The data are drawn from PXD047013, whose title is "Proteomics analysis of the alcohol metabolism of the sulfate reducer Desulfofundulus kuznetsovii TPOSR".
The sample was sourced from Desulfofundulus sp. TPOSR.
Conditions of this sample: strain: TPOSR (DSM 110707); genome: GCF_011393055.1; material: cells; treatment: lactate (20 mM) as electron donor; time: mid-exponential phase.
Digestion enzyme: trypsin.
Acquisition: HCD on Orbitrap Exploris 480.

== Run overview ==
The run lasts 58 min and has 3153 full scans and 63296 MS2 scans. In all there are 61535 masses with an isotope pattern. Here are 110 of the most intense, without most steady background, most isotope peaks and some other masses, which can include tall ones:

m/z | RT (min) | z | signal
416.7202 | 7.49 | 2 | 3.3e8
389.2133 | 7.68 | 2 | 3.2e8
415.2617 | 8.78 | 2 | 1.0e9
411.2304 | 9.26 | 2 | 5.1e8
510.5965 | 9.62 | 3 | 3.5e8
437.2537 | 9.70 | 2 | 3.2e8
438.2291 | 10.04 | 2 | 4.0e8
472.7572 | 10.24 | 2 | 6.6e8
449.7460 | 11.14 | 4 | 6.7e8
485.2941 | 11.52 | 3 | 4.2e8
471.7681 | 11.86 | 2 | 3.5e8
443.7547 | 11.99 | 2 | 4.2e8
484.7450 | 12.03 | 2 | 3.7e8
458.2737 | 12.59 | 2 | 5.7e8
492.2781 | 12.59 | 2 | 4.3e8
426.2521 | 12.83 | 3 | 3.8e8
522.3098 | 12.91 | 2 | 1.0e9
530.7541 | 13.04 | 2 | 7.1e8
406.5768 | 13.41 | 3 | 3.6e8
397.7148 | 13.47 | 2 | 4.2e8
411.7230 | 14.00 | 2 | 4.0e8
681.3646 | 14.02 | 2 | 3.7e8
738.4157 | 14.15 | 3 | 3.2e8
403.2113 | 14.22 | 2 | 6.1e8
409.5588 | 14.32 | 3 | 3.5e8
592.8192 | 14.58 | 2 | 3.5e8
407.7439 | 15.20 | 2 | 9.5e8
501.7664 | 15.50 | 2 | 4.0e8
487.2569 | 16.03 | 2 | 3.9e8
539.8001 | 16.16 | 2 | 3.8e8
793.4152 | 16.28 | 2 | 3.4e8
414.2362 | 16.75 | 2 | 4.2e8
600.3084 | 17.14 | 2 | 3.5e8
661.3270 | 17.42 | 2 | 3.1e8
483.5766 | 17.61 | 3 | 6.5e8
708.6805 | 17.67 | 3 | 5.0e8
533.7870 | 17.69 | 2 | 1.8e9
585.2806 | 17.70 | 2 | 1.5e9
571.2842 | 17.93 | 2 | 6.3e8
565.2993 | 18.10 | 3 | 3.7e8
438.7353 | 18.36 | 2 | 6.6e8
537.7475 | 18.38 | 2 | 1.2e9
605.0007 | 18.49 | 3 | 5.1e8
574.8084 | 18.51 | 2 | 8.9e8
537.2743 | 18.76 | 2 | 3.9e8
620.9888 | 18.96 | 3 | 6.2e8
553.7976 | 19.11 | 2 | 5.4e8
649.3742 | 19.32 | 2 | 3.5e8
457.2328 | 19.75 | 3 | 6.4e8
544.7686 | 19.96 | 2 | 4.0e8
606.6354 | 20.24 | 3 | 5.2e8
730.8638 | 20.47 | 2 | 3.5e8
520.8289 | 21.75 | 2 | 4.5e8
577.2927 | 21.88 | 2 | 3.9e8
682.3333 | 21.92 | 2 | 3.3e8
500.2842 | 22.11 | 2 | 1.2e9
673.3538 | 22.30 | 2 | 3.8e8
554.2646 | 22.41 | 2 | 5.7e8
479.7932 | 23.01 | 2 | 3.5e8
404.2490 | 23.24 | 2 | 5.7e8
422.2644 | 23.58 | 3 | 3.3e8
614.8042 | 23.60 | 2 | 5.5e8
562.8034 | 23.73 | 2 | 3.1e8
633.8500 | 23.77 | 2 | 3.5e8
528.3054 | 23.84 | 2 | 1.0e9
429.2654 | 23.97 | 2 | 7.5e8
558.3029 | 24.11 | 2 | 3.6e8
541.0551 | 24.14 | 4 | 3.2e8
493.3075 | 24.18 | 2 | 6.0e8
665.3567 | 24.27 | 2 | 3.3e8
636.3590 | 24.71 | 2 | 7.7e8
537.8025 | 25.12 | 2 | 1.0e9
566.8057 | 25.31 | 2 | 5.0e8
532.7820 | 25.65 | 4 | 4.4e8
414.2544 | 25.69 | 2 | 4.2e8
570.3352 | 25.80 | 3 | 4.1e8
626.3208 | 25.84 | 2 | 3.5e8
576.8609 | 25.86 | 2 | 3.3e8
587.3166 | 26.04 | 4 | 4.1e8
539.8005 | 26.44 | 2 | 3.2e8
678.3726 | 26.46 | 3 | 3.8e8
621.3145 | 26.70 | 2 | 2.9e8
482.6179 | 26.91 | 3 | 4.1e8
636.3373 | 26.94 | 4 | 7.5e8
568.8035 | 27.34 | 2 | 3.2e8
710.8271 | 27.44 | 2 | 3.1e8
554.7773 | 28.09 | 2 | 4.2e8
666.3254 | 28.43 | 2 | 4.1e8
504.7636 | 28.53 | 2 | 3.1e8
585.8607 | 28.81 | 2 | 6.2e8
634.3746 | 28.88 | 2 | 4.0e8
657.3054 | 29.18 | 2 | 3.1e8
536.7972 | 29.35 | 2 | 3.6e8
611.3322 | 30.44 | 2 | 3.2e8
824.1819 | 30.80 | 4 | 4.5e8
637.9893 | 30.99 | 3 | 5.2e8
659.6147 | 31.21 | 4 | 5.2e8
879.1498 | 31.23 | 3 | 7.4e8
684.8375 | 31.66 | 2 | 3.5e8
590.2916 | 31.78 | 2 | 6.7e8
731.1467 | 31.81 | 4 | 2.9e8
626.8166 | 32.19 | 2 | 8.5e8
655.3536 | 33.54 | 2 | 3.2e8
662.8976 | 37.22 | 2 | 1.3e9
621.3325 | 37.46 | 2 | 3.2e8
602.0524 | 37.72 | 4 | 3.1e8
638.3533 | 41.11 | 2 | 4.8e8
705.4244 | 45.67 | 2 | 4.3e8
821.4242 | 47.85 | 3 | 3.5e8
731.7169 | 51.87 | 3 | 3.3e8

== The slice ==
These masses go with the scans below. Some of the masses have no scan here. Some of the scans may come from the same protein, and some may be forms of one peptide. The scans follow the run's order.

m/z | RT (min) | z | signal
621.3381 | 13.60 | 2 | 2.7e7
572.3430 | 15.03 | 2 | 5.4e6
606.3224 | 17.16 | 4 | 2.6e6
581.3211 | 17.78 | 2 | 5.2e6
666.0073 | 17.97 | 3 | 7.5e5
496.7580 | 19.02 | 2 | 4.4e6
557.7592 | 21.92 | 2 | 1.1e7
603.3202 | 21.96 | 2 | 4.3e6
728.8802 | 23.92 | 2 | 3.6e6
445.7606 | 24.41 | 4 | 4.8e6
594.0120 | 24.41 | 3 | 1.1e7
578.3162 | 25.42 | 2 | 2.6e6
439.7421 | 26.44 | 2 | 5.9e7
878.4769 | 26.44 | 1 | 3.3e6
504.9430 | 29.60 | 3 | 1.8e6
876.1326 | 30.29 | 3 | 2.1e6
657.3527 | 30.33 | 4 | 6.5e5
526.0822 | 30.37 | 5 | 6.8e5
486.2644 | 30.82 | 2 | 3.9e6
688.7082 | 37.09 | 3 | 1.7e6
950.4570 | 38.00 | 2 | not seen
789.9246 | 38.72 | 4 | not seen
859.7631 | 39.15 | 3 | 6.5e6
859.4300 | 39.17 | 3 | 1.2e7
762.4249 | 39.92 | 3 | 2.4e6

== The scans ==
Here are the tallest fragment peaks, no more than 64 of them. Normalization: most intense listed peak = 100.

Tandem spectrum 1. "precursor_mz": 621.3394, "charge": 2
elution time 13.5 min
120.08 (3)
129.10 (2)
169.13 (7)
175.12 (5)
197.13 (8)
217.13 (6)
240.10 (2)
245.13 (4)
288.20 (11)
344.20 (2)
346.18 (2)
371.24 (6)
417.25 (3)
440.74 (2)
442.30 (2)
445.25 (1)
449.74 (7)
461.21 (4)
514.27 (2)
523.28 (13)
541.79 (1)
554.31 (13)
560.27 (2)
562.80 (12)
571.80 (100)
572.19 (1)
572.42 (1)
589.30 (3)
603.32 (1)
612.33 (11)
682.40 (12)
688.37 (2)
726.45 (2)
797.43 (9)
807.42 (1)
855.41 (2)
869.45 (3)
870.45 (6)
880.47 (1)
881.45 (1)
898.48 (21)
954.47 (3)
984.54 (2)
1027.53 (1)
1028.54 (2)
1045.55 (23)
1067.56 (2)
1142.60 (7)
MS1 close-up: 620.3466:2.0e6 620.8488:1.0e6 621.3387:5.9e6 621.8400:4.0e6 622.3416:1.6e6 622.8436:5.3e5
Best candidate: VPFTDKHELR
How sure: confident
Competing matches: none close
Protein: Phenylacetate-coenzyme A ligase (SAMN02745219_00225, A0A1M6APC6, Desulfofundulus thermosubterraneus)
Peaks accounted for: 120.08 is Imm-F, 169.13 is a2, 175.12 is y1, 197.13 is b2, 217.13 is int(PF-CO), 245.13 is int(PF), 288.20 is y2, 344.20 is b3, 346.18 is int(PFT), 417.25 is y3, 440.74 is y7-H2O²⁺, 445.25 is b4, 449.74 is y7²⁺, 461.21 is int(PFTD), 514.27 is y8-H2O²⁺, 523.28 is y8²⁺, 554.31 is y4, 560.27 is b5, 562.80 is y9-H2O²⁺, 571.80 is y9²⁺, 589.30 is int(PFTDK), 612.33 is precursor-H2O²⁺, 682.40 is y5, 688.37 is b6, 797.43 is y6, 807.42 is b7-H2O, 880.47 is y7-H2O, 881.45 is y7-NH3, 898.48 is y7, 954.47 is b8, 1027.53 is y8-H2O, 1045.55 is y8, 1067.56 is b9, 1142.60 is y9

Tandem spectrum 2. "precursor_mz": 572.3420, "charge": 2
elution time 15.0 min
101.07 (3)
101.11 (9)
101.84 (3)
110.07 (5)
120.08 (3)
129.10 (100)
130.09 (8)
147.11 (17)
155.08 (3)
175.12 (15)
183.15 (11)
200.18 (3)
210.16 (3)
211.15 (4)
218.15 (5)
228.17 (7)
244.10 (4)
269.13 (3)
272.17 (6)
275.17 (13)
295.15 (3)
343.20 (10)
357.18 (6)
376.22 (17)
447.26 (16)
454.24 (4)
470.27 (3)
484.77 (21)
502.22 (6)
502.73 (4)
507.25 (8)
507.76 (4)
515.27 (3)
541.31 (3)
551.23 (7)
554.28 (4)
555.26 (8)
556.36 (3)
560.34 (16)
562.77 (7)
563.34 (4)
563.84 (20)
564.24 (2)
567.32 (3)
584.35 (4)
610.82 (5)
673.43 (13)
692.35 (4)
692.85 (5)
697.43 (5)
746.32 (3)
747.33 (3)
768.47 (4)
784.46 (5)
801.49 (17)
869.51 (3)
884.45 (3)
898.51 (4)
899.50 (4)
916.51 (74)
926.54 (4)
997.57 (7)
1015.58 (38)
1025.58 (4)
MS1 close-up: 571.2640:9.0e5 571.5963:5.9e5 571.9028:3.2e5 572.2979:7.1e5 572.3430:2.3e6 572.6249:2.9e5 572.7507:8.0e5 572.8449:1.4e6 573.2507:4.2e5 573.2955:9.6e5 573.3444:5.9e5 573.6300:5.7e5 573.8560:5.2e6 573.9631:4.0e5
Best candidate: KVDQLLATGAK
How sure: confident
Competing matches: none close
Protein: Fe-S oxidoreductase (SAMN02745219_00968, A0A1M6DM28, Desulfofundulus thermosubterraneus)
Peaks accounted for: 101.07 is Imm-Q, 101.11 is a1, 129.10 is y1-H2O, 130.09 is y1-NH3, 147.11 is y1, 200.18 is a2, 210.16 is b2-H2O, 211.15 is b2-NH3, 218.15 is y2, 228.17 is b2, 244.10 is int(DQ), 275.17 is y3, 343.20 is b3, 357.18 is int(DQL), 376.22 is y4, 447.26 is y5, 454.24 is b4-NH3, 470.27 is int(DQLL), 560.34 is y6, 563.34 is precursor-H2O²⁺, 563.84 is precursor-NH3²⁺, 567.32 is b5-NH3, 584.35 is b5, 673.43 is y7, 697.43 is b6, 768.47 is b7, 784.46 is y8-NH3, 801.49 is y8, 869.51 is b8, 898.51 is y9-H2O, 899.50 is y9-NH3, 916.51 is y9, 926.54 is b9, 997.57 is b10, 1015.58 is y10

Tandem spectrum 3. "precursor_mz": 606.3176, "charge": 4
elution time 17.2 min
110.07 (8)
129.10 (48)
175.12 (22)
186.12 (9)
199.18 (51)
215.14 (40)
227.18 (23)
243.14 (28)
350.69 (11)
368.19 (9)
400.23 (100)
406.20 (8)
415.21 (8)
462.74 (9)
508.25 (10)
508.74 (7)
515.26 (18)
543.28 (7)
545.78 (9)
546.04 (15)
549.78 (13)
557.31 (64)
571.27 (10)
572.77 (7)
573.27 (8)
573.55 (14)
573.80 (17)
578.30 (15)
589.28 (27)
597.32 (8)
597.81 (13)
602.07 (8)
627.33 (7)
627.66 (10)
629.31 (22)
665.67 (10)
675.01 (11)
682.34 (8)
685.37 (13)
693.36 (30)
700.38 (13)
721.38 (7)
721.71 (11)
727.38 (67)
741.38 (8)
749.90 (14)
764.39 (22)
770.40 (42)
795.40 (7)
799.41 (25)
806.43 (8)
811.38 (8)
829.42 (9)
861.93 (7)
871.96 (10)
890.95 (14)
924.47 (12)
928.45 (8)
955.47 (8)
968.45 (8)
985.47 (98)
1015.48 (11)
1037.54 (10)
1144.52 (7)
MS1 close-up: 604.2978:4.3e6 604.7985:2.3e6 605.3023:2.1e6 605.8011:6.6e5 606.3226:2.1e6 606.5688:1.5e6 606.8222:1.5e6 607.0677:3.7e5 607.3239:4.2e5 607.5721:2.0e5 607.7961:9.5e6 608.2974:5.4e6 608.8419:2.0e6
Best candidate: IEGKDHMLIKIEGEEGKDPQR
How sure: confident
Competing matches: none close
Protein: Phenylacetate-coenzyme A ligase (SAMN02745219_00225, A0A1M6APC6, Desulfofundulus thermosubterraneus)
Peaks accounted for: 110.07 is Imm-H, 175.12 is y1, 186.12 is int(GK), 199.18 is int(LI-CO), 215.14 is a2, 227.18 is int(LI), 243.14 is b2, 350.69 is y6²⁺, 400.23 is y3, 406.20 is y7-H2O²⁺, 415.21 is y7²⁺, 462.74 is b8²⁺, 508.25 is y9²⁺, 515.26 is y4, 543.28 is b5, 545.78 is y19⁴⁺, 546.04 is y19⁴⁺+i, 572.77 is y10²⁺, 573.27 is y10²⁺+i, 602.07 is precursor-NH3⁴⁺, 627.33 is y16³⁺, 627.66 is y16³⁺+i, 629.31 is y11²⁺, 665.67 is y17³⁺, 675.01 is b18³⁺, 693.36 is y12²⁺, 700.38 is y6, 727.38 is y19³⁺, 741.38 is y13-NH3²⁺, 749.90 is y13²⁺, 770.40 is y20³⁺, 806.43 is y14²⁺, 811.38 is b7, 829.42 is y7, 861.93 is b15²⁺, 871.96 is y15²⁺, 924.47 is b8, 1015.48 is y9, 1037.54 is b9, 1144.52 is y10

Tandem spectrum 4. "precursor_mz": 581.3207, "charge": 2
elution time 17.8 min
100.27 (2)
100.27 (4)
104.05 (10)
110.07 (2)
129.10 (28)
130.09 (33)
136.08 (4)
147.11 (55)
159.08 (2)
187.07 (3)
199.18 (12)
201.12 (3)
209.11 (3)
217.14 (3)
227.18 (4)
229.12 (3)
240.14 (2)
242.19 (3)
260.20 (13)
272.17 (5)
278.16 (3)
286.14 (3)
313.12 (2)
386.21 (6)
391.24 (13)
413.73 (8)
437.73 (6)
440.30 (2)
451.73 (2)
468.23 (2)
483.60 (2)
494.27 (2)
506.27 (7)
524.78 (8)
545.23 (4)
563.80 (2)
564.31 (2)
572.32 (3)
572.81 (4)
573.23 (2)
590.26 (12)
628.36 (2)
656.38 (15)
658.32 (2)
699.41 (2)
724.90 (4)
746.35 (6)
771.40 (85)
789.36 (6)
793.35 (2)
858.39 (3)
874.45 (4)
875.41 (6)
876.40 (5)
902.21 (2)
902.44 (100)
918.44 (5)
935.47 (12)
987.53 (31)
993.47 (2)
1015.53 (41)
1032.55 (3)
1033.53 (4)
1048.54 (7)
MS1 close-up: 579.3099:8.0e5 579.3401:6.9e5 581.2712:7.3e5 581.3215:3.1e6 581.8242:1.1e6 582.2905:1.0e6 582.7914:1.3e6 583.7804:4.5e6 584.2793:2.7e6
Best candidate: ILGRTDDMIK
How sure: confident
Competing matches: none close
Protein: Phenylacetate-coenzyme A ligase (SAMN02745219_00225, A0A1M6APC6, Desulfofundulus thermosubterraneus)
Peaks accounted for: 104.05 is Imm-M, 129.10 is y1-H2O, 130.09 is y1-NH3, 147.11 is y1, 199.18 is a2, 227.18 is b2, 242.19 is y2-H2O, 260.20 is y2, 386.21 is b7²⁺, 391.24 is y3, 440.30 is b4, 451.73 is b8²⁺, 468.23 is y8²⁺, 506.27 is y4, 524.78 is y9²⁺, 572.32 is precursor-H2O²⁺, 572.81 is precursor-NH3²⁺, 656.38 is b6, 771.40 is b7, 874.45 is a8, 902.44 is b8, 918.44 is y8-NH3, 935.47 is y8, 987.53 is a9, 1015.53 is b9, 1048.54 is y9

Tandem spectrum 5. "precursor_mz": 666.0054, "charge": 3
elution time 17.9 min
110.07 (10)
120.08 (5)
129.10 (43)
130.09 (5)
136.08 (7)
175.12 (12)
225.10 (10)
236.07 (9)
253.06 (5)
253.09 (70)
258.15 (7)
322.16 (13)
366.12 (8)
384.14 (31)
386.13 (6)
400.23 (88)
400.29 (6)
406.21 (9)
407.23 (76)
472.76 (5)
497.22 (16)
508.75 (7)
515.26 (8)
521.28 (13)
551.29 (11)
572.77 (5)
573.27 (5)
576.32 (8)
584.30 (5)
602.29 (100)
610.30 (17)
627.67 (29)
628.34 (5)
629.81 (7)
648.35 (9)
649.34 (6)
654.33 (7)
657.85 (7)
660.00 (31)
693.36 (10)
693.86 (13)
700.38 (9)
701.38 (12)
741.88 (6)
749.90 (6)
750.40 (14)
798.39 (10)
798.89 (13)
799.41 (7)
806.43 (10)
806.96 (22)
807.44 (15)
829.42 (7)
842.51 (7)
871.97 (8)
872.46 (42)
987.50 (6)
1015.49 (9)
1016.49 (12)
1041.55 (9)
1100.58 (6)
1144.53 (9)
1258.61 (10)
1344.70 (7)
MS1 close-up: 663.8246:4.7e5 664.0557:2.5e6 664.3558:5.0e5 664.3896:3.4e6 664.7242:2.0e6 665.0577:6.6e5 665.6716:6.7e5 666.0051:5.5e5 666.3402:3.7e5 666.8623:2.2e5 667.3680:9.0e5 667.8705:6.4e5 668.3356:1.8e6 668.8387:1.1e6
Best candidate: DHMLIKIEGEEGKDPQR with an M+1 precursor
How sure: confident
Competing matches: none close
Protein: Phenylacetate-coenzyme A ligase (SAMN02745219_00225, A0A1M6APC6, Desulfofundulus thermosubterraneus)
Peaks accounted for: 110.07 is Imm-H, 175.12 is y1, 225.10 is a2, 253.09 is b2, 366.12 is b3-H2O, 384.14 is b3, 400.23 is y3, 406.21 is y7-H2O²⁺, 497.22 is b4, 515.26 is y4, 572.77 is y10²⁺, 573.27 is y10²⁺+i, 610.30 is b5, 660.00 is precursor-NH3³⁺, 693.36 is y12²⁺, 693.86 is y12²⁺+i, 700.38 is y6, 701.38 is y6+i, 749.90 is y13²⁺, 750.40 is y13²⁺+i, 798.39 is b14²⁺, 798.89 is b14²⁺+i, 806.43 is y14²⁺, 829.42 is y7, 871.97 is y15²⁺, 872.46 is y15²⁺+i, 1015.49 is y9, 1144.53 is y10

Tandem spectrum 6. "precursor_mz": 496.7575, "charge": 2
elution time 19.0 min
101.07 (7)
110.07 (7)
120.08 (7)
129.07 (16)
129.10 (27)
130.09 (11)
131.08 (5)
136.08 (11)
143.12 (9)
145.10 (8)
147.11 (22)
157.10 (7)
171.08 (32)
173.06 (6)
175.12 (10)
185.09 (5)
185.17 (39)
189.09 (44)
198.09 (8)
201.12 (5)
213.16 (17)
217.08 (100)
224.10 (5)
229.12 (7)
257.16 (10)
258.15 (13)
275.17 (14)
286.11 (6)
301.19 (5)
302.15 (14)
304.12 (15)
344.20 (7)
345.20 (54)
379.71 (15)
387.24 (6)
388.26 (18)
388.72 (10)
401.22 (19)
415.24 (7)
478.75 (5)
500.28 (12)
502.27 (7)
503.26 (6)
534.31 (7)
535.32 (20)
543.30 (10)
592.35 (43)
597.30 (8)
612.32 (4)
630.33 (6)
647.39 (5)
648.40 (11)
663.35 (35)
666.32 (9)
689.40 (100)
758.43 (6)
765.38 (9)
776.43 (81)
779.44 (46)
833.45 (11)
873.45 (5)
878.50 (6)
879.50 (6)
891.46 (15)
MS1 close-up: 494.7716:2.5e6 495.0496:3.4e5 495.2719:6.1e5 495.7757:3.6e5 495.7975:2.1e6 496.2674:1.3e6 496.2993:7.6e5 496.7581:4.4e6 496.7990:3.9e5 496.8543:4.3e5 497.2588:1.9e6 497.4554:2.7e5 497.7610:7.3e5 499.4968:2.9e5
Best candidate: TDSPGFLQK
How sure: confident
Competing matches: none close
Protein: Fe-S oxidoreductase (SAMN02745219_00968, A0A1M6DM28, Desulfofundulus thermosubterraneus)
Peaks accounted for: 101.07 is Imm-Q, 120.08 is Imm-F, 129.10 is y1-H2O, 130.09 is y1-NH3, 147.11 is y1, 157.10 is int(SP-CO), 185.09 is int(SP), 189.09 is a2, 217.08 is b2, 257.16 is y2-H2O, 258.15 is y2-NH3, 275.17 is y2, 286.11 is b3-H2O, 302.15 is int(PGF), 304.12 is b3, 345.20 is y6²⁺, 379.71 is y7-H2O²⁺, 388.26 is y3, 388.72 is y7²⁺, 415.24 is int(PGFL), 535.32 is y4, 543.30 is int(PGFLQ), 592.35 is y5, 689.40 is y6, 758.43 is y7-H2O, 776.43 is y7, 873.45 is y8-H2O, 891.46 is y8

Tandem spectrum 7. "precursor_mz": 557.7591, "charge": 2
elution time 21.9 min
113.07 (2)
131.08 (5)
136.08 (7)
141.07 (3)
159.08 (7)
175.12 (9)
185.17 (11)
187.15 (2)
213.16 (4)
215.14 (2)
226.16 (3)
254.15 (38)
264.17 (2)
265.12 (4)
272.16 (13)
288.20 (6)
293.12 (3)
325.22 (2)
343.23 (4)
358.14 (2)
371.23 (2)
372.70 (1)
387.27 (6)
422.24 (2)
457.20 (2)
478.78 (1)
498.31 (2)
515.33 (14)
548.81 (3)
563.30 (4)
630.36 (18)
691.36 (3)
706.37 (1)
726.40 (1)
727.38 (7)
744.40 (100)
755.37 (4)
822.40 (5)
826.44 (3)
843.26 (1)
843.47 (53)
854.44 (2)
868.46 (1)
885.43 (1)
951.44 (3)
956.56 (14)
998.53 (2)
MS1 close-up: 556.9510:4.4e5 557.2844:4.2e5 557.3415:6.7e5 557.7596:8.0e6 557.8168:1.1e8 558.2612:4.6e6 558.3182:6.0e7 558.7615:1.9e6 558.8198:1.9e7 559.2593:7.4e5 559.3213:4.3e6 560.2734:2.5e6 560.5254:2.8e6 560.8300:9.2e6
Best candidate: YEMQGSMLR
How sure: fairly confident
Competing matches: none close
Protein: Phenylacetate-coenzyme A ligase (SAMN02745219_00225, A0A1M6APC6, Desulfofundulus thermosubterraneus)
Peaks accounted for: 136.08 is Imm-Y, 175.12 is y1, 265.12 is a2, 288.20 is y2, 293.12 is b2, 563.30 is y5, 691.36 is y6, 822.40 is y7, 951.44 is y8

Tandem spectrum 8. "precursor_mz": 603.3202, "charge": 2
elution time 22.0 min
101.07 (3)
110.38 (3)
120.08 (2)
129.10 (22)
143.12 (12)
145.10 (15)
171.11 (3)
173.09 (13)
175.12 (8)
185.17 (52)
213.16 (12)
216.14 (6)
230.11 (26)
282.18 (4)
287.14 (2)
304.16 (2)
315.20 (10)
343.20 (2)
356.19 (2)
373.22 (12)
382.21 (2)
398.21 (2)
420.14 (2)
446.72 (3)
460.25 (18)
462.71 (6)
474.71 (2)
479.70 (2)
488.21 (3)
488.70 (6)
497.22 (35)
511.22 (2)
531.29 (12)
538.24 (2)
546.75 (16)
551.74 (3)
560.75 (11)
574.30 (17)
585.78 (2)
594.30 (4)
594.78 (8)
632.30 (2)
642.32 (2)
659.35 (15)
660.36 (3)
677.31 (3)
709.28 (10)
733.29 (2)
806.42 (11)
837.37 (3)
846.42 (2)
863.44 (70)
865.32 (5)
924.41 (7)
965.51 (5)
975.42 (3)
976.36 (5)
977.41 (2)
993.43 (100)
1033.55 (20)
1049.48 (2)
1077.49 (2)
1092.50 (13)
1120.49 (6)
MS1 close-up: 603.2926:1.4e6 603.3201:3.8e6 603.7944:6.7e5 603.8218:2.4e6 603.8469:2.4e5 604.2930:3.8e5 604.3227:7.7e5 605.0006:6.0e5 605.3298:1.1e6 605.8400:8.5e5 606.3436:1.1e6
Best candidate: TAGIGFQAGVER
How sure: confident
Competing matches: none close
Protein: Phenylacetate-coenzyme A ligase (SAMN02745219_00225, A0A1M6APC6, Desulfofundulus thermosubterraneus)
Peaks accounted for: 101.07 is Imm-Q, 120.08 is Imm-F, 145.10 is a2, 173.09 is b2, 175.12 is y1, 230.11 is b3, 287.14 is y2-NH3, 304.16 is y2, 315.20 is a4, 343.20 is b4, 356.19 is int(QAGV), 382.21 is b5-H2O, 460.25 is y4, 531.29 is y5, 642.32 is y6-NH3, 659.35 is y6, 806.42 is y7, 846.42 is y8-NH3, 863.44 is y8, 1033.55 is y10

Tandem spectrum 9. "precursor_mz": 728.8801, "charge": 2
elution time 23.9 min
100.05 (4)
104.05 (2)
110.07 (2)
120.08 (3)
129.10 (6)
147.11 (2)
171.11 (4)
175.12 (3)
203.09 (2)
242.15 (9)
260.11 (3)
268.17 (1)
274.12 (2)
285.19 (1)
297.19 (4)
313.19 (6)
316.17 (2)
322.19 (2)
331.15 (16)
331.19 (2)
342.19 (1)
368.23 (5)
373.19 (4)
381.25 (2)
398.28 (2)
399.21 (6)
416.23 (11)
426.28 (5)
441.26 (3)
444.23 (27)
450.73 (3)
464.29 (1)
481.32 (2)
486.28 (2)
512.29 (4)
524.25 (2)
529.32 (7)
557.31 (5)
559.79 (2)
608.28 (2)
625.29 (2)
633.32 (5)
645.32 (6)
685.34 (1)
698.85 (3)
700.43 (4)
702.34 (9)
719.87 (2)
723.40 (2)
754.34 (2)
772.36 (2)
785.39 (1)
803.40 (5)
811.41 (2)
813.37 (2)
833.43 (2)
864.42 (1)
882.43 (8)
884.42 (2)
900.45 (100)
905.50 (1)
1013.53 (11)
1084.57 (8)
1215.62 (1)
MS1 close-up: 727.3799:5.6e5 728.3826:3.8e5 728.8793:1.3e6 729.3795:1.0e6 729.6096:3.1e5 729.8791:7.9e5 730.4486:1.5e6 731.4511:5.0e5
Best candidate: LGAMAIPTGPGNTEK
How sure: confident
Competing matches: none close
Protein: Phenylacetate-coenzyme A ligase (SAMN02745219_00225, A0A1M6APC6, Desulfofundulus thermosubterraneus)
Peaks accounted for: 104.05 is Imm-M, 129.10 is y1-H2O, 147.11 is y1, 171.11 is b2, 203.09 is int(AM), 242.15 is b3, 260.11 is int(GAM), 274.12 is int(AMA), 316.17 is int(MAI), 331.15 is int(GAMA), 373.19 is b4, 416.23 is a5, 444.23 is b5, 450.73 is y9²⁺, 524.25 is int(PTGPGN), 529.32 is a6, 557.31 is b6, 645.32 is y6, 702.34 is y7, 719.87 is precursor-H2O²⁺, 785.39 is y8-H2O, 803.40 is y8, 882.43 is y9-H2O, 900.45 is y9, 1013.53 is y10, 1084.57 is y11, 1215.62 is y12

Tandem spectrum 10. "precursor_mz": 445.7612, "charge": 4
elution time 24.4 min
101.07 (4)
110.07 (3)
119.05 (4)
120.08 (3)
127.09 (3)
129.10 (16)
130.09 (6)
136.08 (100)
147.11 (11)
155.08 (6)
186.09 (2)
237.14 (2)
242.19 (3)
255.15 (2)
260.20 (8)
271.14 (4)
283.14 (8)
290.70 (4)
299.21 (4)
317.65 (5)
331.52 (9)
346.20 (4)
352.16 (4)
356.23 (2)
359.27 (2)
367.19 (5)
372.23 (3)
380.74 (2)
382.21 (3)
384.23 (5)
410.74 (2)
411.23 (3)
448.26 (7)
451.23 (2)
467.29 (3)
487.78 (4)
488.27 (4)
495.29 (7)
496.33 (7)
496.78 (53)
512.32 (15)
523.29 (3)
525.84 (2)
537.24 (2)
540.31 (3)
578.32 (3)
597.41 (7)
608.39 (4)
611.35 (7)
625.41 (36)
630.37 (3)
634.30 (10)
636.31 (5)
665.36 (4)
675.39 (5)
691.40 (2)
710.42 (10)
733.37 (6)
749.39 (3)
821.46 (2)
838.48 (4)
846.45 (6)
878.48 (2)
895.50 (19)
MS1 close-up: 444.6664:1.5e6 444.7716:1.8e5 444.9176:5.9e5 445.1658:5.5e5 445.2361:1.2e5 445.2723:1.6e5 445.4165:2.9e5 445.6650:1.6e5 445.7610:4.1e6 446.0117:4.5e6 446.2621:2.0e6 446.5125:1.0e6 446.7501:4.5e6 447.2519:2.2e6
Best candidate: IKGVNIYPGQVDHVLK
How sure: confident
Competing matches: none close
Protein: Phenylacetate-coenzyme A ligase (SAMN02745219_00225, A0A1M6APC6, Desulfofundulus thermosubterraneus)
Peaks accounted for: 101.07 is Imm-Q, 110.07 is Imm-H, 127.09 is int(PG-CO), 129.10 is y1-H2O, 130.09 is y1-NH3, 136.08 is Imm-Y, 147.11 is y1, 155.08 is int(PG), 186.09 is int(GQ), 237.14 is int(HV), 242.19 is b2, 260.20 is y2, 271.14 is int(GVN), 283.14 is int(PGQ), 299.21 is b3, 331.52 is y9³⁺, 352.16 is int(VDH), 359.27 is y3, 382.21 is int(PGQV), 384.23 is int(GVNI), 410.74 is y7-H2O²⁺, 411.23 is y7-NH3²⁺, 448.26 is y8²⁺, 451.23 is int(VDHV), 487.78 is y9-H2O²⁺, 488.27 is y9-NH3²⁺, 495.29 is b5-NH3, 496.33 is y4, 496.78 is y9²⁺, 512.32 is b5, 578.32 is y10²⁺, 597.41 is a6, 611.35 is y5, 625.41 is b6, 634.30 is int(PGQVDH), 710.42 is y6, 821.46 is y7-NH3, 838.48 is y7, 878.48 is y8-NH3, 895.50 is y8

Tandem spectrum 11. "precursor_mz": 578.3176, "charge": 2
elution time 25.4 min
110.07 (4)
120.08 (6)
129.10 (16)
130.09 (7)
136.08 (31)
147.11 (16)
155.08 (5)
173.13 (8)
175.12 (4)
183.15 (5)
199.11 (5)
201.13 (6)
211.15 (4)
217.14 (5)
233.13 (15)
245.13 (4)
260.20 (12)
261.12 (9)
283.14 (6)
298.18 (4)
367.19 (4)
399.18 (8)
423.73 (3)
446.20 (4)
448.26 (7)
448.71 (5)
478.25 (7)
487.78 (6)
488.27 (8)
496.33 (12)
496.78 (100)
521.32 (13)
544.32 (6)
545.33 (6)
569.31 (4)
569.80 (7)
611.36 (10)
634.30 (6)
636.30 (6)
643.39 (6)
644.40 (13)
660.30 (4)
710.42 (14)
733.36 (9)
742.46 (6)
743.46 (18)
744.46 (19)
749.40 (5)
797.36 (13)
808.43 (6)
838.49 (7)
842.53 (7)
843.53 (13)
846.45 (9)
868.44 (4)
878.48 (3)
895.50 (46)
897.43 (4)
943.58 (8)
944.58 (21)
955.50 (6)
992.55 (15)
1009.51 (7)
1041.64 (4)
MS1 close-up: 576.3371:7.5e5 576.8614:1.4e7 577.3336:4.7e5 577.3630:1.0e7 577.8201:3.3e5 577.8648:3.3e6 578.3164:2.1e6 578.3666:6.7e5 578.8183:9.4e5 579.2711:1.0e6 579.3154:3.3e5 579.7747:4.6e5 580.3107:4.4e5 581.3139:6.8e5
Compared with scan 10, the neutral mass is about 624.40 Da lighter. The peaks in common include that scan's y2, y4, y5, y6, y7, y8, y8²⁺ and y9²⁺.
Best candidate: YPGQVDHVLK
How sure: fairly confident
Competing matches: none close
Protein: Phenylacetate-coenzyme A ligase (SAMN02745219_00225, A0A1M6APC6, Desulfofundulus thermosubterraneus)
Peaks accounted for: 110.07 is Imm-H, 129.10 is y1-H2O, 130.09 is y1-NH3, 136.08 is Imm-Y, 147.11 is y1, 155.08 is int(PG), 233.13 is a2, 260.20 is y2, 261.12 is b2, 283.14 is int(PGQ), 399.18 is b7²⁺, 446.20 is b4, 448.26 is y8²⁺, 487.78 is y9-H2O²⁺, 488.27 is y9-NH3²⁺, 496.33 is y4, 496.78 is y9²⁺, 569.31 is precursor-H2O²⁺, 569.80 is precursor-NH3²⁺, 611.36 is y5, 634.30 is int(PGQVDH), 660.30 is b6, 710.42 is y6, 797.36 is b7, 838.49 is y7, 878.48 is y8-NH3, 895.50 is y8, 992.55 is y9, 1009.51 is b9

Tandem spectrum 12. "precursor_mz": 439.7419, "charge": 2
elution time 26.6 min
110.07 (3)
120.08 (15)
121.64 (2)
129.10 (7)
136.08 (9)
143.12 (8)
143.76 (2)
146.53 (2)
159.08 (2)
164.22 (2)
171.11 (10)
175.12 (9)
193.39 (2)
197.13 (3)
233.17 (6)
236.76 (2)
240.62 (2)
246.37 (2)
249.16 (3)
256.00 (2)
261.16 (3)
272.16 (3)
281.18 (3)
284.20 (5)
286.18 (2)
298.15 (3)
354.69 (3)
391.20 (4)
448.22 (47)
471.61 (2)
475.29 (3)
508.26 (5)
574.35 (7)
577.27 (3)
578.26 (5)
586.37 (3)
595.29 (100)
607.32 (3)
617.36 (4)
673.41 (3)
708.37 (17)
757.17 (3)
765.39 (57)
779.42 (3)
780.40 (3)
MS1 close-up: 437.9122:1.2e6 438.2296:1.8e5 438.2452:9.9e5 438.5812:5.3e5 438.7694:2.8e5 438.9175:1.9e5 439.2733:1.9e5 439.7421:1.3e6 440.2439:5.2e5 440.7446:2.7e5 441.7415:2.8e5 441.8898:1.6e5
Best candidate: LGIFGSER
How sure: confident
Competing matches: none close
Protein: Phenylacetate-coenzyme A ligase (SAMN02745219_00225, A0A1M6APC6, Desulfofundulus thermosubterraneus)
Peaks accounted for: 120.08 is Imm-F, 143.12 is a2, 171.11 is b2, 175.12 is y1, 233.17 is int(IF-CO), 261.16 is int(IF), 284.20 is b3, 298.15 is y5²⁺, 354.69 is y6²⁺, 391.20 is y3, 448.22 is y4, 577.27 is y5-H2O, 578.26 is y5-NH3, 595.29 is y5, 708.37 is y6, 765.39 is y7

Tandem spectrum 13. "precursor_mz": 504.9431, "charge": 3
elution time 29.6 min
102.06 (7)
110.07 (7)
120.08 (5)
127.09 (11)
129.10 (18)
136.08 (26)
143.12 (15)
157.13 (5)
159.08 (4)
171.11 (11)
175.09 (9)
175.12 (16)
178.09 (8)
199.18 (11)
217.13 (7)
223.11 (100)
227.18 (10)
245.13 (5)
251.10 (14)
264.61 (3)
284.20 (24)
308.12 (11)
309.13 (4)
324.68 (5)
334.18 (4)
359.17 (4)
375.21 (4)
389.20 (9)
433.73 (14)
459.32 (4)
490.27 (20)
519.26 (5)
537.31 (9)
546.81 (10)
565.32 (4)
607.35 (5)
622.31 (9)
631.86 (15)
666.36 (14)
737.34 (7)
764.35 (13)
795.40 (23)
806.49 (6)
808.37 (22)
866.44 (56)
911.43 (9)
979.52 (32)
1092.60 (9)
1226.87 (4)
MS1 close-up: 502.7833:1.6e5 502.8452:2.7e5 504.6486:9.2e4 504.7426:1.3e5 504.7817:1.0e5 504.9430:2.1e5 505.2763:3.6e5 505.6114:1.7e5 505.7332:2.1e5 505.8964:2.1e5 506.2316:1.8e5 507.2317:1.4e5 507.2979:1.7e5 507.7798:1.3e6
Best candidate: SYGLLLAEEAYKR
How sure: confident
Competing matches: none close
Protein: Phenylacetate-coenzyme A ligase (SAMN02745219_00225, A0A1M6APC6, Desulfofundulus thermosubterraneus)
Peaks accounted for: 102.06 is Imm-E, 136.08 is Imm-Y, 143.12 is int(GL-CO), 171.11 is int(GL), 175.12 is y1, 199.18 is int(LL-CO), 223.11 is a2, 227.18 is int(LL), 251.10 is b2, 284.20 is int(GLL), 308.12 is b3, 324.68 is y5-H2O²⁺, 334.18 is int(YGL), 389.20 is y6-H2O²⁺, 433.73 is y7²⁺, 490.27 is y8²⁺, 537.31 is y4, 546.81 is y9²⁺, 631.86 is y11²⁺, 666.36 is y5, 795.40 is y6, 866.44 is y7, 979.52 is y8, 1092.60 is y9

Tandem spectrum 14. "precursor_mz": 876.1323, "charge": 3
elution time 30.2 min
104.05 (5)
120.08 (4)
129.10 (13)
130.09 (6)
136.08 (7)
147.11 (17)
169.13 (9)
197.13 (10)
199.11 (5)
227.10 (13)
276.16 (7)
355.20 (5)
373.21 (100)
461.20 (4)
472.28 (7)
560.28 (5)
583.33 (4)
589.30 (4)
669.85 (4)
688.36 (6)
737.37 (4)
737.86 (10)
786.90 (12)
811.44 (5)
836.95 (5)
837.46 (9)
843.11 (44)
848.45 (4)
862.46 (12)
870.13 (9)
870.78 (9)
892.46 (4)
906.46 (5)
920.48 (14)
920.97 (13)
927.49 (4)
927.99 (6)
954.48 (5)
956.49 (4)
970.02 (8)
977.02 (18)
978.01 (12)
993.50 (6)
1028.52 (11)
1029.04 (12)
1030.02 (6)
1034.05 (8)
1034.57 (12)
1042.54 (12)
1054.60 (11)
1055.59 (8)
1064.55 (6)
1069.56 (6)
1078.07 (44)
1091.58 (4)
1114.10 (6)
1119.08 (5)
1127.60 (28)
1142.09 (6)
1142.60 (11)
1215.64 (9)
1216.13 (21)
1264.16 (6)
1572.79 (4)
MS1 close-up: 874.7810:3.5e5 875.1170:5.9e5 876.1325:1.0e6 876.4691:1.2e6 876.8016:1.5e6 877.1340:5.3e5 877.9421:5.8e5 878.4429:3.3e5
Relative to scan 1, the neutral mass is about 1384.71 Da heavier. The peaks in common include that scan's b2, b5, b6 and b8. Shifted by that mass, divided by the ion's charge: that scan's y7²⁺ to 1142.09 (y20²⁺ here), y8²⁺ to 1215.64 (y21²⁺ here), y9²⁺ to 1264.16 (y22²⁺ here).
Best candidate: VPFTDKHELRDAYPLGLMAVPEK
How sure: confident
Competing matches: none close
Protein: Phenylacetate-coenzyme A ligase (SAMN02745219_00225, A0A1M6APC6, Desulfofundulus thermosubterraneus)
Peaks accounted for: 104.05 is Imm-M, 120.08 is Imm-F, 129.10 is y1-H2O, 130.09 is y1-NH3, 136.08 is Imm-Y, 147.11 is y1, 169.13 is a2, 197.13 is b2, 199.11 is int(PE-CO), 227.10 is int(PE), 276.16 is y2, 355.20 is y3-H2O, 373.21 is y3, 461.20 is int(PFTD), 472.28 is y4, 560.28 is b5, 589.30 is int(PFTDK), 669.85 is b11²⁺, 688.36 is b6, 786.90 is b13²⁺, 836.95 is y15²⁺, 837.46 is y15²⁺+i, 843.11 is y22³⁺, 870.13 is precursor-H2O³⁺, 892.46 is y16-H2O²⁺, 920.48 is b16²⁺, 954.48 is b8, 970.02 is y17²⁺, 977.02 is b17²⁺, 1034.05 is y18²⁺, 1042.54 is b18²⁺, 1054.60 is y10, 1069.56 is b19-NH3²⁺, 1078.07 is b19²⁺, 1091.58 is y19²⁺, 1119.08 is b20-NH3²⁺, 1127.60 is b20²⁺, 1142.09 is y20²⁺, 1215.64 is y21²⁺, 1264.16 is y22²⁺, 1572.79 is b13

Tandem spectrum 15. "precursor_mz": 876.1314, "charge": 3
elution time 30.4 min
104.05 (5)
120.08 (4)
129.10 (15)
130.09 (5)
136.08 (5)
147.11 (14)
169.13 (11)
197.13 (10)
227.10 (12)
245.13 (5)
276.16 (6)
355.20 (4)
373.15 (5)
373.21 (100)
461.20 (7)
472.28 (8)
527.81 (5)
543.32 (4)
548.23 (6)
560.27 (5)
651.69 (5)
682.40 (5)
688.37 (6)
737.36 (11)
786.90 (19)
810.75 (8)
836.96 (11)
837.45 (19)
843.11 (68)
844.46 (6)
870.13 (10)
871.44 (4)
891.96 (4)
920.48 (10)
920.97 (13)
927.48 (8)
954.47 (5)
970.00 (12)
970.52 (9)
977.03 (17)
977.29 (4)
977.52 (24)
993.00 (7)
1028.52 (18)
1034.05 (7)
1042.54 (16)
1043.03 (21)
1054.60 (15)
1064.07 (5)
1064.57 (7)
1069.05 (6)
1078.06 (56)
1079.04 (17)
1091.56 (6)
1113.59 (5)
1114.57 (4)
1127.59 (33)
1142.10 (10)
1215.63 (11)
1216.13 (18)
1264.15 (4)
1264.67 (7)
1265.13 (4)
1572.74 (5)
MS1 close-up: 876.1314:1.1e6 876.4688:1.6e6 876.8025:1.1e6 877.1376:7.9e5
Same precursor as scan 14 and at about the same time. The peaks in common include scan 14's y4, y10, y15²⁺, y18²⁺, y20²⁺, y21²⁺, y22²⁺ and y22³⁺.
Best candidate: VPFTDKHELRDAYPLGLMAVPEK
How sure: confident
Competing matches: none close
Protein: Phenylacetate-coenzyme A ligase (SAMN02745219_00225, A0A1M6APC6, Desulfofundulus thermosubterraneus)
Peaks accounted for: 104.05 is Imm-M, 120.08 is Imm-F, 129.10 is y1-H2O, 130.09 is y1-NH3, 136.08 is Imm-Y, 147.11 is y1, 169.13 is a2, 197.13 is b2, 227.10 is int(PE), 245.13 is int(PF), 276.16 is y2, 355.20 is y3-H2O, 373.21 is y3, 461.20 is int(PFTD), 472.28 is y4, 527.81 is y10²⁺, 543.32 is y5, 560.27 is b5, 688.37 is b6, 786.90 is b13²⁺, 810.75 is y21³⁺, 836.96 is y15²⁺, 843.11 is y22³⁺, 844.46 is y8, 870.13 is precursor-H2O³⁺, 891.96 is b15²⁺, 920.48 is b16²⁺, 954.47 is b8, 977.03 is b17²⁺, 1034.05 is y18²⁺, 1042.54 is b18²⁺, 1054.60 is y10, 1069.05 is b19-H2O²⁺, 1078.06 is b19²⁺, 1127.59 is b20²⁺, 1142.10 is y20²⁺, 1215.63 is y21²⁺, 1216.13 is y21²⁺+i, 1264.15 is y22²⁺

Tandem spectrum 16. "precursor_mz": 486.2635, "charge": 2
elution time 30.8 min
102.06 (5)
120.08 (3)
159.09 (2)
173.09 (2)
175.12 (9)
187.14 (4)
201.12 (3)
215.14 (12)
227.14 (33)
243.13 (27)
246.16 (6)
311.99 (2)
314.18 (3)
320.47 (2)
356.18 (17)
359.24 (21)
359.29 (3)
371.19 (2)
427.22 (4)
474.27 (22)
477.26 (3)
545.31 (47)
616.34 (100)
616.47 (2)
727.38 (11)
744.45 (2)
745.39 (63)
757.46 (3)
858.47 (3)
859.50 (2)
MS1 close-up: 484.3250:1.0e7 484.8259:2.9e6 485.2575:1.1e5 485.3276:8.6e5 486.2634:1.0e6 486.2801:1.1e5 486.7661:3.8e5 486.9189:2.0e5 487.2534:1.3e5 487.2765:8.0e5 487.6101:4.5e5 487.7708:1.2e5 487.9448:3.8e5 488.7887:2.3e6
Best candidate: [Acetyl]-ALEAADLAR
How sure: confident
Competing matches: none close
Protein: Phenylacetate-coenzyme A ligase (SAMN02745219_00225, A0A1M6APC6, Desulfofundulus thermosubterraneus)
Peaks accounted for: 102.06 is Imm-E, 175.12 is y1, 215.14 is int(LE-CO), 227.14 is b2, 243.13 is int(LE), 246.16 is y2, 356.18 is b3, 359.24 is y3, 371.19 is int(AADL), 427.22 is b4, 474.27 is y4, 477.26 is precursor-H2O²⁺, 545.31 is y5, 616.34 is y6, 727.38 is y7-H2O, 745.39 is y7, 858.47 is y8

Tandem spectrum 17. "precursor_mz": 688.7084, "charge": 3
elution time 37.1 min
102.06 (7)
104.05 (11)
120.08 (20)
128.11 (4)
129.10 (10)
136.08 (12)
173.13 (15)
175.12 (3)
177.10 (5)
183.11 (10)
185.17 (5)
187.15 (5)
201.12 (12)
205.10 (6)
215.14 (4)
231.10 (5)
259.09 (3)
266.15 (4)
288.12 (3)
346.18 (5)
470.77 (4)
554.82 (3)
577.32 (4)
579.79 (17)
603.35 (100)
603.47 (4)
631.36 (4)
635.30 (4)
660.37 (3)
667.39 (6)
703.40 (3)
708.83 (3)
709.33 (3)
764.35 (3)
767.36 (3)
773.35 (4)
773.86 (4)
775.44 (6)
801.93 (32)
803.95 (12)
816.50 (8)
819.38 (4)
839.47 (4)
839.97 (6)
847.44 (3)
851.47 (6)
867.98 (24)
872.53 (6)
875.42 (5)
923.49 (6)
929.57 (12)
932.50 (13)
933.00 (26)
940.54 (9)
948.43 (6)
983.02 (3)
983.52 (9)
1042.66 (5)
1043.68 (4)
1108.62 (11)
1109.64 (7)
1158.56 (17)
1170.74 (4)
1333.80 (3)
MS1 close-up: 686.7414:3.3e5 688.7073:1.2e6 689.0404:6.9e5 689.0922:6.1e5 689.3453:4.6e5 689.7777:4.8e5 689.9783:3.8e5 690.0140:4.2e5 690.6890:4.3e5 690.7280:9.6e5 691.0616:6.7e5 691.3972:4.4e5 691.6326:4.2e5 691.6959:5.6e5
Best candidate: VTEGAGSEYQIILTRIEGK
How sure: confident
Competing matches: none close
Protein: Phenylacetate-coenzyme A ligase (SAMN02745219_00225, A0A1M6APC6, Desulfofundulus thermosubterraneus)
Peaks accounted for: 102.06 is Imm-E, 129.10 is y1-H2O, 136.08 is Imm-Y, 173.13 is a2, 183.11 is b2-H2O, 201.12 is b2, 667.39 is y11²⁺, 703.40 is y6, 775.44 is y13²⁺, 803.95 is y14²⁺, 816.50 is y7, 839.47 is y15²⁺, 867.98 is y16²⁺, 923.49 is y17-H2O²⁺, 929.57 is y8, 932.50 is y17²⁺, 933.00 is y17²⁺+i, 983.02 is y18²⁺, 1042.66 is y9, 1170.74 is y10, 1333.80 is y11

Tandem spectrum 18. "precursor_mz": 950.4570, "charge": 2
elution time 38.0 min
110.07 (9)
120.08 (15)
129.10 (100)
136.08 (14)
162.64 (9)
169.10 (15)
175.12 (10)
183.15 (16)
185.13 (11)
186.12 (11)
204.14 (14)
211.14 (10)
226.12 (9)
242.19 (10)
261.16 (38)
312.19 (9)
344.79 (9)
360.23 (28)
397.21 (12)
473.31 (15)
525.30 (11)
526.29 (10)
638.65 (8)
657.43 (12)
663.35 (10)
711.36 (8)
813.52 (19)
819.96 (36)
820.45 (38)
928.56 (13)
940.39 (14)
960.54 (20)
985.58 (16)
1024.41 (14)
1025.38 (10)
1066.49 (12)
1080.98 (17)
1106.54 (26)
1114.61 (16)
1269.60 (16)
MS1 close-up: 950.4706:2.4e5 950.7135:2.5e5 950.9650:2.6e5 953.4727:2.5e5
Best candidate: none found

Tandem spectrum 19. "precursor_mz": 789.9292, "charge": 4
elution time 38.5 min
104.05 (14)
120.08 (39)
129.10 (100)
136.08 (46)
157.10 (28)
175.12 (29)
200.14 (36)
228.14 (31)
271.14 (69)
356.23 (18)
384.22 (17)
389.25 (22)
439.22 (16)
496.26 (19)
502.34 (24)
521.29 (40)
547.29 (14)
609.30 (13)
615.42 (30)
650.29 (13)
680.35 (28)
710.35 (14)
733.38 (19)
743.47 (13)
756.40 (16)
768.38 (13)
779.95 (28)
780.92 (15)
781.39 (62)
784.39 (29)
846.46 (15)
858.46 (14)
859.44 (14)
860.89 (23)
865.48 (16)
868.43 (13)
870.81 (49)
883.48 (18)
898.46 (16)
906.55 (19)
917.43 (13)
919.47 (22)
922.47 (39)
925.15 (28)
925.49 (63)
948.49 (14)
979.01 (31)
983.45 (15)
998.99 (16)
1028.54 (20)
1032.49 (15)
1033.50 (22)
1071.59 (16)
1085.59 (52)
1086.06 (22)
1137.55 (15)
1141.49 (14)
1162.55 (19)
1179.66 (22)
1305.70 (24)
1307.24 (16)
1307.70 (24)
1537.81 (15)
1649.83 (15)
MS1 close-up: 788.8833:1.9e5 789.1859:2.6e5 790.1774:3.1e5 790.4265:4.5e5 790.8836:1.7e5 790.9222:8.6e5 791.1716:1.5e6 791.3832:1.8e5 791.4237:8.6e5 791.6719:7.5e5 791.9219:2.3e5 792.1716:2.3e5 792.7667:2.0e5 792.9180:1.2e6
Best candidate: GVNIYPGQVDHVLKVTEGAGSEYQIILTR
How sure: fairly confident
Competing matches: none close
Protein: Phenylacetate-coenzyme A ligase (SAMN02745219_00225, A0A1M6APC6, Desulfofundulus thermosubterraneus)
Peaks accounted for: 129.10 is a2, 136.08 is Imm-Y, 157.10 is b2, 175.12 is y1, 200.14 is int(NI-CO), 228.14 is int(NI), 271.14 is b3, 356.23 is a4, 384.22 is b4, 389.25 is y3, 502.34 is y4, 547.29 is b5, 615.42 is y5, 710.35 is y13-NH3²⁺, 743.47 is y6, 870.81 is y24³⁺, 906.55 is y7, 925.15 is y25³⁺, 925.49 is b17²⁺, 1162.55 is b11-H2O, 1179.66 is y10, 1305.70 is y24²⁺, 1307.70 is y12, 1537.81 is y14

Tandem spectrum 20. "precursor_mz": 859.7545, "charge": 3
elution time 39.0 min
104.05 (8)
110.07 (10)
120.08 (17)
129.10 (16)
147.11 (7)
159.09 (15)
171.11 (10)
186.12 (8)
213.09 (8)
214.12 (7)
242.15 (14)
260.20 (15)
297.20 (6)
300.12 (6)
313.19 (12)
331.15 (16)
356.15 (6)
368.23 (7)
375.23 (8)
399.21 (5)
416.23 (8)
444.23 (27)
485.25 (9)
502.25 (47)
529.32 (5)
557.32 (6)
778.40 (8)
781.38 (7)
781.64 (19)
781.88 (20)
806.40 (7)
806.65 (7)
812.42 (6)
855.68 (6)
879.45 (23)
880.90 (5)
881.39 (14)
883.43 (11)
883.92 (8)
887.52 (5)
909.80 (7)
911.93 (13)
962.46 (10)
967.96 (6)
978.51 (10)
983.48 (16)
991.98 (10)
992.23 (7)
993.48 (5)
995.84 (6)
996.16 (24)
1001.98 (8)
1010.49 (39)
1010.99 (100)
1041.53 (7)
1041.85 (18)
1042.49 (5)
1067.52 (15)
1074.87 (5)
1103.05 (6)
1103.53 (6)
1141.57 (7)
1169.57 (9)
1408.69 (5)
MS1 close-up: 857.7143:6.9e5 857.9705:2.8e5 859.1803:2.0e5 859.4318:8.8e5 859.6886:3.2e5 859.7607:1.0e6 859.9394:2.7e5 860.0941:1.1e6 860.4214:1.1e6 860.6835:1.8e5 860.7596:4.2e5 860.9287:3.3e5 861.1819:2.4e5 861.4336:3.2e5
Compared with scan 9, the neutral mass is about 1120.50 Da heavier. Recurring here: scan 9's b2, b3, b5, b6 and y1. Shifted by that mass, divided by the ion's charge: scan 9's y9²⁺ to 1010.99 (y18²⁺ here).
Best candidate: LGAMAIPTGPGN[Deamidated]TEKQMEMMIDLK
How sure: tentative
Competing matches: LGAMAIPTGPGNTEKQ[Deamidated]MEMMIDLK (doubtful)
Too few site-determining ions to place the modification firmly.
Protein: Phenylacetate-coenzyme A ligase (SAMN02745219_00225, A0A1M6APC6, Desulfofundulus thermosubterraneus)
Fragments explained for the leading candidate: 104.05 is Imm-M, 129.10 is y1-H2O, 147.11 is y1, 171.11 is b2, 242.15 is b3, 260.20 is y2, 331.15 is int(GAMA), 375.23 is y3, 416.23 is a5, 444.23 is b5, 529.32 is a6, 557.32 is b6, 879.45 is y7, 883.43 is y15²⁺, 911.93 is y16²⁺, 962.46 is y17²⁺, 1001.98 is y18-H2O²⁺, 1010.49 is y8, 1010.99 is y18²⁺, 1067.52 is y19²⁺, 1103.05 is y20²⁺

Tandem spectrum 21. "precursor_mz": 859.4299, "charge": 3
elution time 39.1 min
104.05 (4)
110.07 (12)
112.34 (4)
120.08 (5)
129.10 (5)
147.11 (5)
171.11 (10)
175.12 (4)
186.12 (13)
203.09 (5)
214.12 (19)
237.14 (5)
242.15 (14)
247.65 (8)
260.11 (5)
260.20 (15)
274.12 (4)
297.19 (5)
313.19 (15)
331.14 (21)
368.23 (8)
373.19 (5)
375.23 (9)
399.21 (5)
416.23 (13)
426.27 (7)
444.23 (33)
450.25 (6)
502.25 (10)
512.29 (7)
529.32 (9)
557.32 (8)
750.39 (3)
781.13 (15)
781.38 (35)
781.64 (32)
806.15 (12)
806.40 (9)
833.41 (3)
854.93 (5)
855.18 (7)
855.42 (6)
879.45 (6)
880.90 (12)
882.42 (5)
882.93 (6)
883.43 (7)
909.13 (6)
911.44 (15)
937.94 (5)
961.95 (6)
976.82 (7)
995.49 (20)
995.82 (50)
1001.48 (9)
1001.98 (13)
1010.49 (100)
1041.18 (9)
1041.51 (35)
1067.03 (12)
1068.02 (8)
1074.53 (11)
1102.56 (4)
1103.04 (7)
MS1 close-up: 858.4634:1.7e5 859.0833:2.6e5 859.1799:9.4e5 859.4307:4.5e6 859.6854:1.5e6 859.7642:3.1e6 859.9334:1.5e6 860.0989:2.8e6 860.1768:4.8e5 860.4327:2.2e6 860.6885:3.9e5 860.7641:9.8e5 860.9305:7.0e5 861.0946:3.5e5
Against scan 9, this peptide measures about 1119.52 Da heavier. Shared peaks include that scan's b2, b3, b4, b5, b6 and y1.
Best candidate: LGAMAIPTGPGNTEKQMEMMIDLK
How sure: confident
Competing matches: none close
Protein: Phenylacetate-coenzyme A ligase (SAMN02745219_00225, A0A1M6APC6, Desulfofundulus thermosubterraneus)
Peaks accounted for: 104.05 is Imm-M, 129.10 is y1-H2O, 147.11 is y1, 171.11 is b2, 242.15 is b3, 260.11 is int(GAM), 260.20 is y2, 274.12 is int(AMA), 331.14 is int(GAMA), 373.19 is b4, 375.23 is y3, 416.23 is a5, 444.23 is b5, 529.32 is a6, 557.32 is b6, 750.39 is y6, 879.45 is y7, 882.93 is y15²⁺, 883.43 is y15²⁺+i, 911.44 is y16²⁺, 961.95 is y17²⁺, 1001.48 is y18-H2O²⁺, 1001.98 is y18-NH3²⁺, 1010.49 is y8, 1067.03 is y19²⁺, 1102.56 is y20²⁺

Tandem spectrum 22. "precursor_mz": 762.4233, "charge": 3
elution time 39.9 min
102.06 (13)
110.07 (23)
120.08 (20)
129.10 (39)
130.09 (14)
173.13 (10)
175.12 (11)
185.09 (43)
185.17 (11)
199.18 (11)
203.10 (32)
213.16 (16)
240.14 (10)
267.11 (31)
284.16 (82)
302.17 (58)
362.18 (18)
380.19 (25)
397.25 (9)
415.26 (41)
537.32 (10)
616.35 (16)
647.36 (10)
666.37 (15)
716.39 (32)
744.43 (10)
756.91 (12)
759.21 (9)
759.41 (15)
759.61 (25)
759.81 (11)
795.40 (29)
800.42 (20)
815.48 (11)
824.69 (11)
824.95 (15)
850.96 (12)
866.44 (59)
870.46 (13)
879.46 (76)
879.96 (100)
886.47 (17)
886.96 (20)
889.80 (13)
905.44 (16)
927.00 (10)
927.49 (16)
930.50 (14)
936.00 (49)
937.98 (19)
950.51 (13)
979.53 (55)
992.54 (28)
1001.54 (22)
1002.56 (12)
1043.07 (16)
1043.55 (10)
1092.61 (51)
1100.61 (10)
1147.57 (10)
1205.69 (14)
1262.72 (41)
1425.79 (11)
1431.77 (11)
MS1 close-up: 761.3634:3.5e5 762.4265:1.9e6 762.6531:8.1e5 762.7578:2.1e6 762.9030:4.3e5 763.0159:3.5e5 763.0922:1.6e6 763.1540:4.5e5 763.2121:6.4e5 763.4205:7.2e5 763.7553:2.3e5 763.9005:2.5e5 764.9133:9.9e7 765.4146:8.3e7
Compared with scan 13, the neutral mass is about 772.44 Da heavier. Recurring here: scan 13's y1, y4, y5, y6, y7, y8 and y9.
Best candidate: TTVLIGTSSYGLLLAEEAYKR
How sure: confident
Competing matches: none close
Protein: Phenylacetate-coenzyme A ligase (SAMN02745219_00225, A0A1M6APC6, Desulfofundulus thermosubterraneus)
Peaks accounted for: 102.06 is Imm-E, 175.12 is y1, 185.09 is b2-H2O, 185.17 is int(VL-CO), 203.10 is b2, 213.16 is int(VL), 284.16 is b3-H2O, 302.17 is b3, 397.25 is b4-H2O, 415.26 is b4, 537.32 is y4, 666.37 is y5, 756.91 is y13²⁺, 795.40 is y6, 800.42 is y14²⁺, 850.96 is y15²⁺, 866.44 is y7, 870.46 is y16-H2O²⁺, 879.46 is y16²⁺, 879.96 is y16²⁺+i, 927.00 is y17-H2O²⁺, 927.49 is y17-NH3²⁺, 936.00 is y17²⁺, 979.53 is y8, 992.54 is y18²⁺, 1092.61 is y9, 1205.69 is y10, 1262.72 is y11, 1425.79 is y12
Likely also present: HEIPAVEELEKGPWPSFVADAKQEALR/4 at m/z 762.40, with 267.11 is b2, 380.19 is b3, 616.35 is y5, 647.36 is b6, 905.44 is b8, 930.50 is y8, 1001.54 is y9, 1100.61 is y10, 1147.57 is b10, 1431.77 is y13

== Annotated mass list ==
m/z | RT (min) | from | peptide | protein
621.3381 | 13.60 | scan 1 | VPFTDKHELR | Phenylacetate-coenzyme A ligase (A0A1M6APC6)
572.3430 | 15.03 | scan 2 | KVDQLLATGAK | Fe-S oxidoreductase (A0A1M6DM28)
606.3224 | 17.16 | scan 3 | IEGKDHMLIKIEGEEGKDPQR | Phenylacetate-coenzyme A ligase (A0A1M6APC6)
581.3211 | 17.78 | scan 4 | ILGRTDDMIK | Phenylacetate-coenzyme A ligase (A0A1M6APC6)
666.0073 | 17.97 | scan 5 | DHMLIKIEGEEGKDPQR with an M+1 precursor | Phenylacetate-coenzyme A ligase (A0A1M6APC6)
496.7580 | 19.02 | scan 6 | TDSPGFLQK | Fe-S oxidoreductase (A0A1M6DM28)
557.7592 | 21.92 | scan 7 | YEMQGSMLR | Phenylacetate-coenzyme A ligase (A0A1M6APC6)
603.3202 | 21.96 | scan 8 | TAGIGFQAGVER | Phenylacetate-coenzyme A ligase (A0A1M6APC6)
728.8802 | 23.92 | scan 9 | LGAMAIPTGPGNTEK | Phenylacetate-coenzyme A ligase (A0A1M6APC6)
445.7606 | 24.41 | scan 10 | IKGVNIYPGQVDHVLK | Phenylacetate-coenzyme A ligase (A0A1M6APC6)
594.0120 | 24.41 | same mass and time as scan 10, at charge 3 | IKGVNIYPGQVDHVLK | Phenylacetate-coenzyme A ligase (A0A1M6APC6)
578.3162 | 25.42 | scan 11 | YPGQVDHVLK | Phenylacetate-coenzyme A ligase (A0A1M6APC6)
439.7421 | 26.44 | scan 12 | LGIFGSER | Phenylacetate-coenzyme A ligase (A0A1M6APC6)
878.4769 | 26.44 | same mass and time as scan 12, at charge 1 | LGIFGSER | Phenylacetate-coenzyme A ligase (A0A1M6APC6)
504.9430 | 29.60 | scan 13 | SYGLLLAEEAYKR | Phenylacetate-coenzyme A ligase (A0A1M6APC6)
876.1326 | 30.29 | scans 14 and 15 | VPFTDKHELRDAYPLGLMAVPEK | Phenylacetate-coenzyme A ligase (A0A1M6APC6)
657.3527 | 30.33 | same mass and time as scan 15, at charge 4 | VPFTDKHELRDAYPLGLMAVPEK | Phenylacetate-coenzyme A ligase (A0A1M6APC6)
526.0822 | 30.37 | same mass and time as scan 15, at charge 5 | VPFTDKHELRDAYPLGLMAVPEK | Phenylacetate-coenzyme A ligase (A0A1M6APC6)
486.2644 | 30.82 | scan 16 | [Acetyl]-ALEAADLAR | Phenylacetate-coenzyme A ligase (A0A1M6APC6)
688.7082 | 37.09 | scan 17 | VTEGAGSEYQIILTRIEGK | Phenylacetate-coenzyme A ligase (A0A1M6APC6)
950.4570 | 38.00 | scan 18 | unassigned | -
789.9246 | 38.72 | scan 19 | GVNIYPGQVDHVLKVTEGAGSEYQIILTR | Phenylacetate-coenzyme A ligase (A0A1M6APC6)
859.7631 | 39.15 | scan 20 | LGAMAIPTGPGN[Deamidated]TEKQMEMMIDLK (site uncertain) | Phenylacetate-coenzyme A ligase (A0A1M6APC6)
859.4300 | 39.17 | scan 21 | LGAMAIPTGPGNTEKQMEMMIDLK | Phenylacetate-coenzyme A ligase (A0A1M6APC6)
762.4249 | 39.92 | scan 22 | TTVLIGTSSYGLLLAEEAYKR | Phenylacetate-coenzyme A ligase (A0A1M6APC6)

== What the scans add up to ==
- Scans 1, 3, 4, 5, 7, 8, 9, 10, 11, 12, 13, 14, 15, 16, 17, 19, 20, 21 and 22: 17 peptides of Phenylacetate-coenzyme A ligase (SAMN02745219_00225, A0A1M6APC6, Desulfofundulus thermosubterraneus). These scans cover residues 2-10, 19-27, 63-85, 142-198, 208-215 and 324-385 of its 428 residues.
- Scans 2 and 6: 2 peptides of Fe-S oxidoreductase (SAMN02745219_00968, A0A1M6DM28, Desulfofundulus thermosubterraneus). These scans cover residues 103-111 and 351-361 of its 407 residues.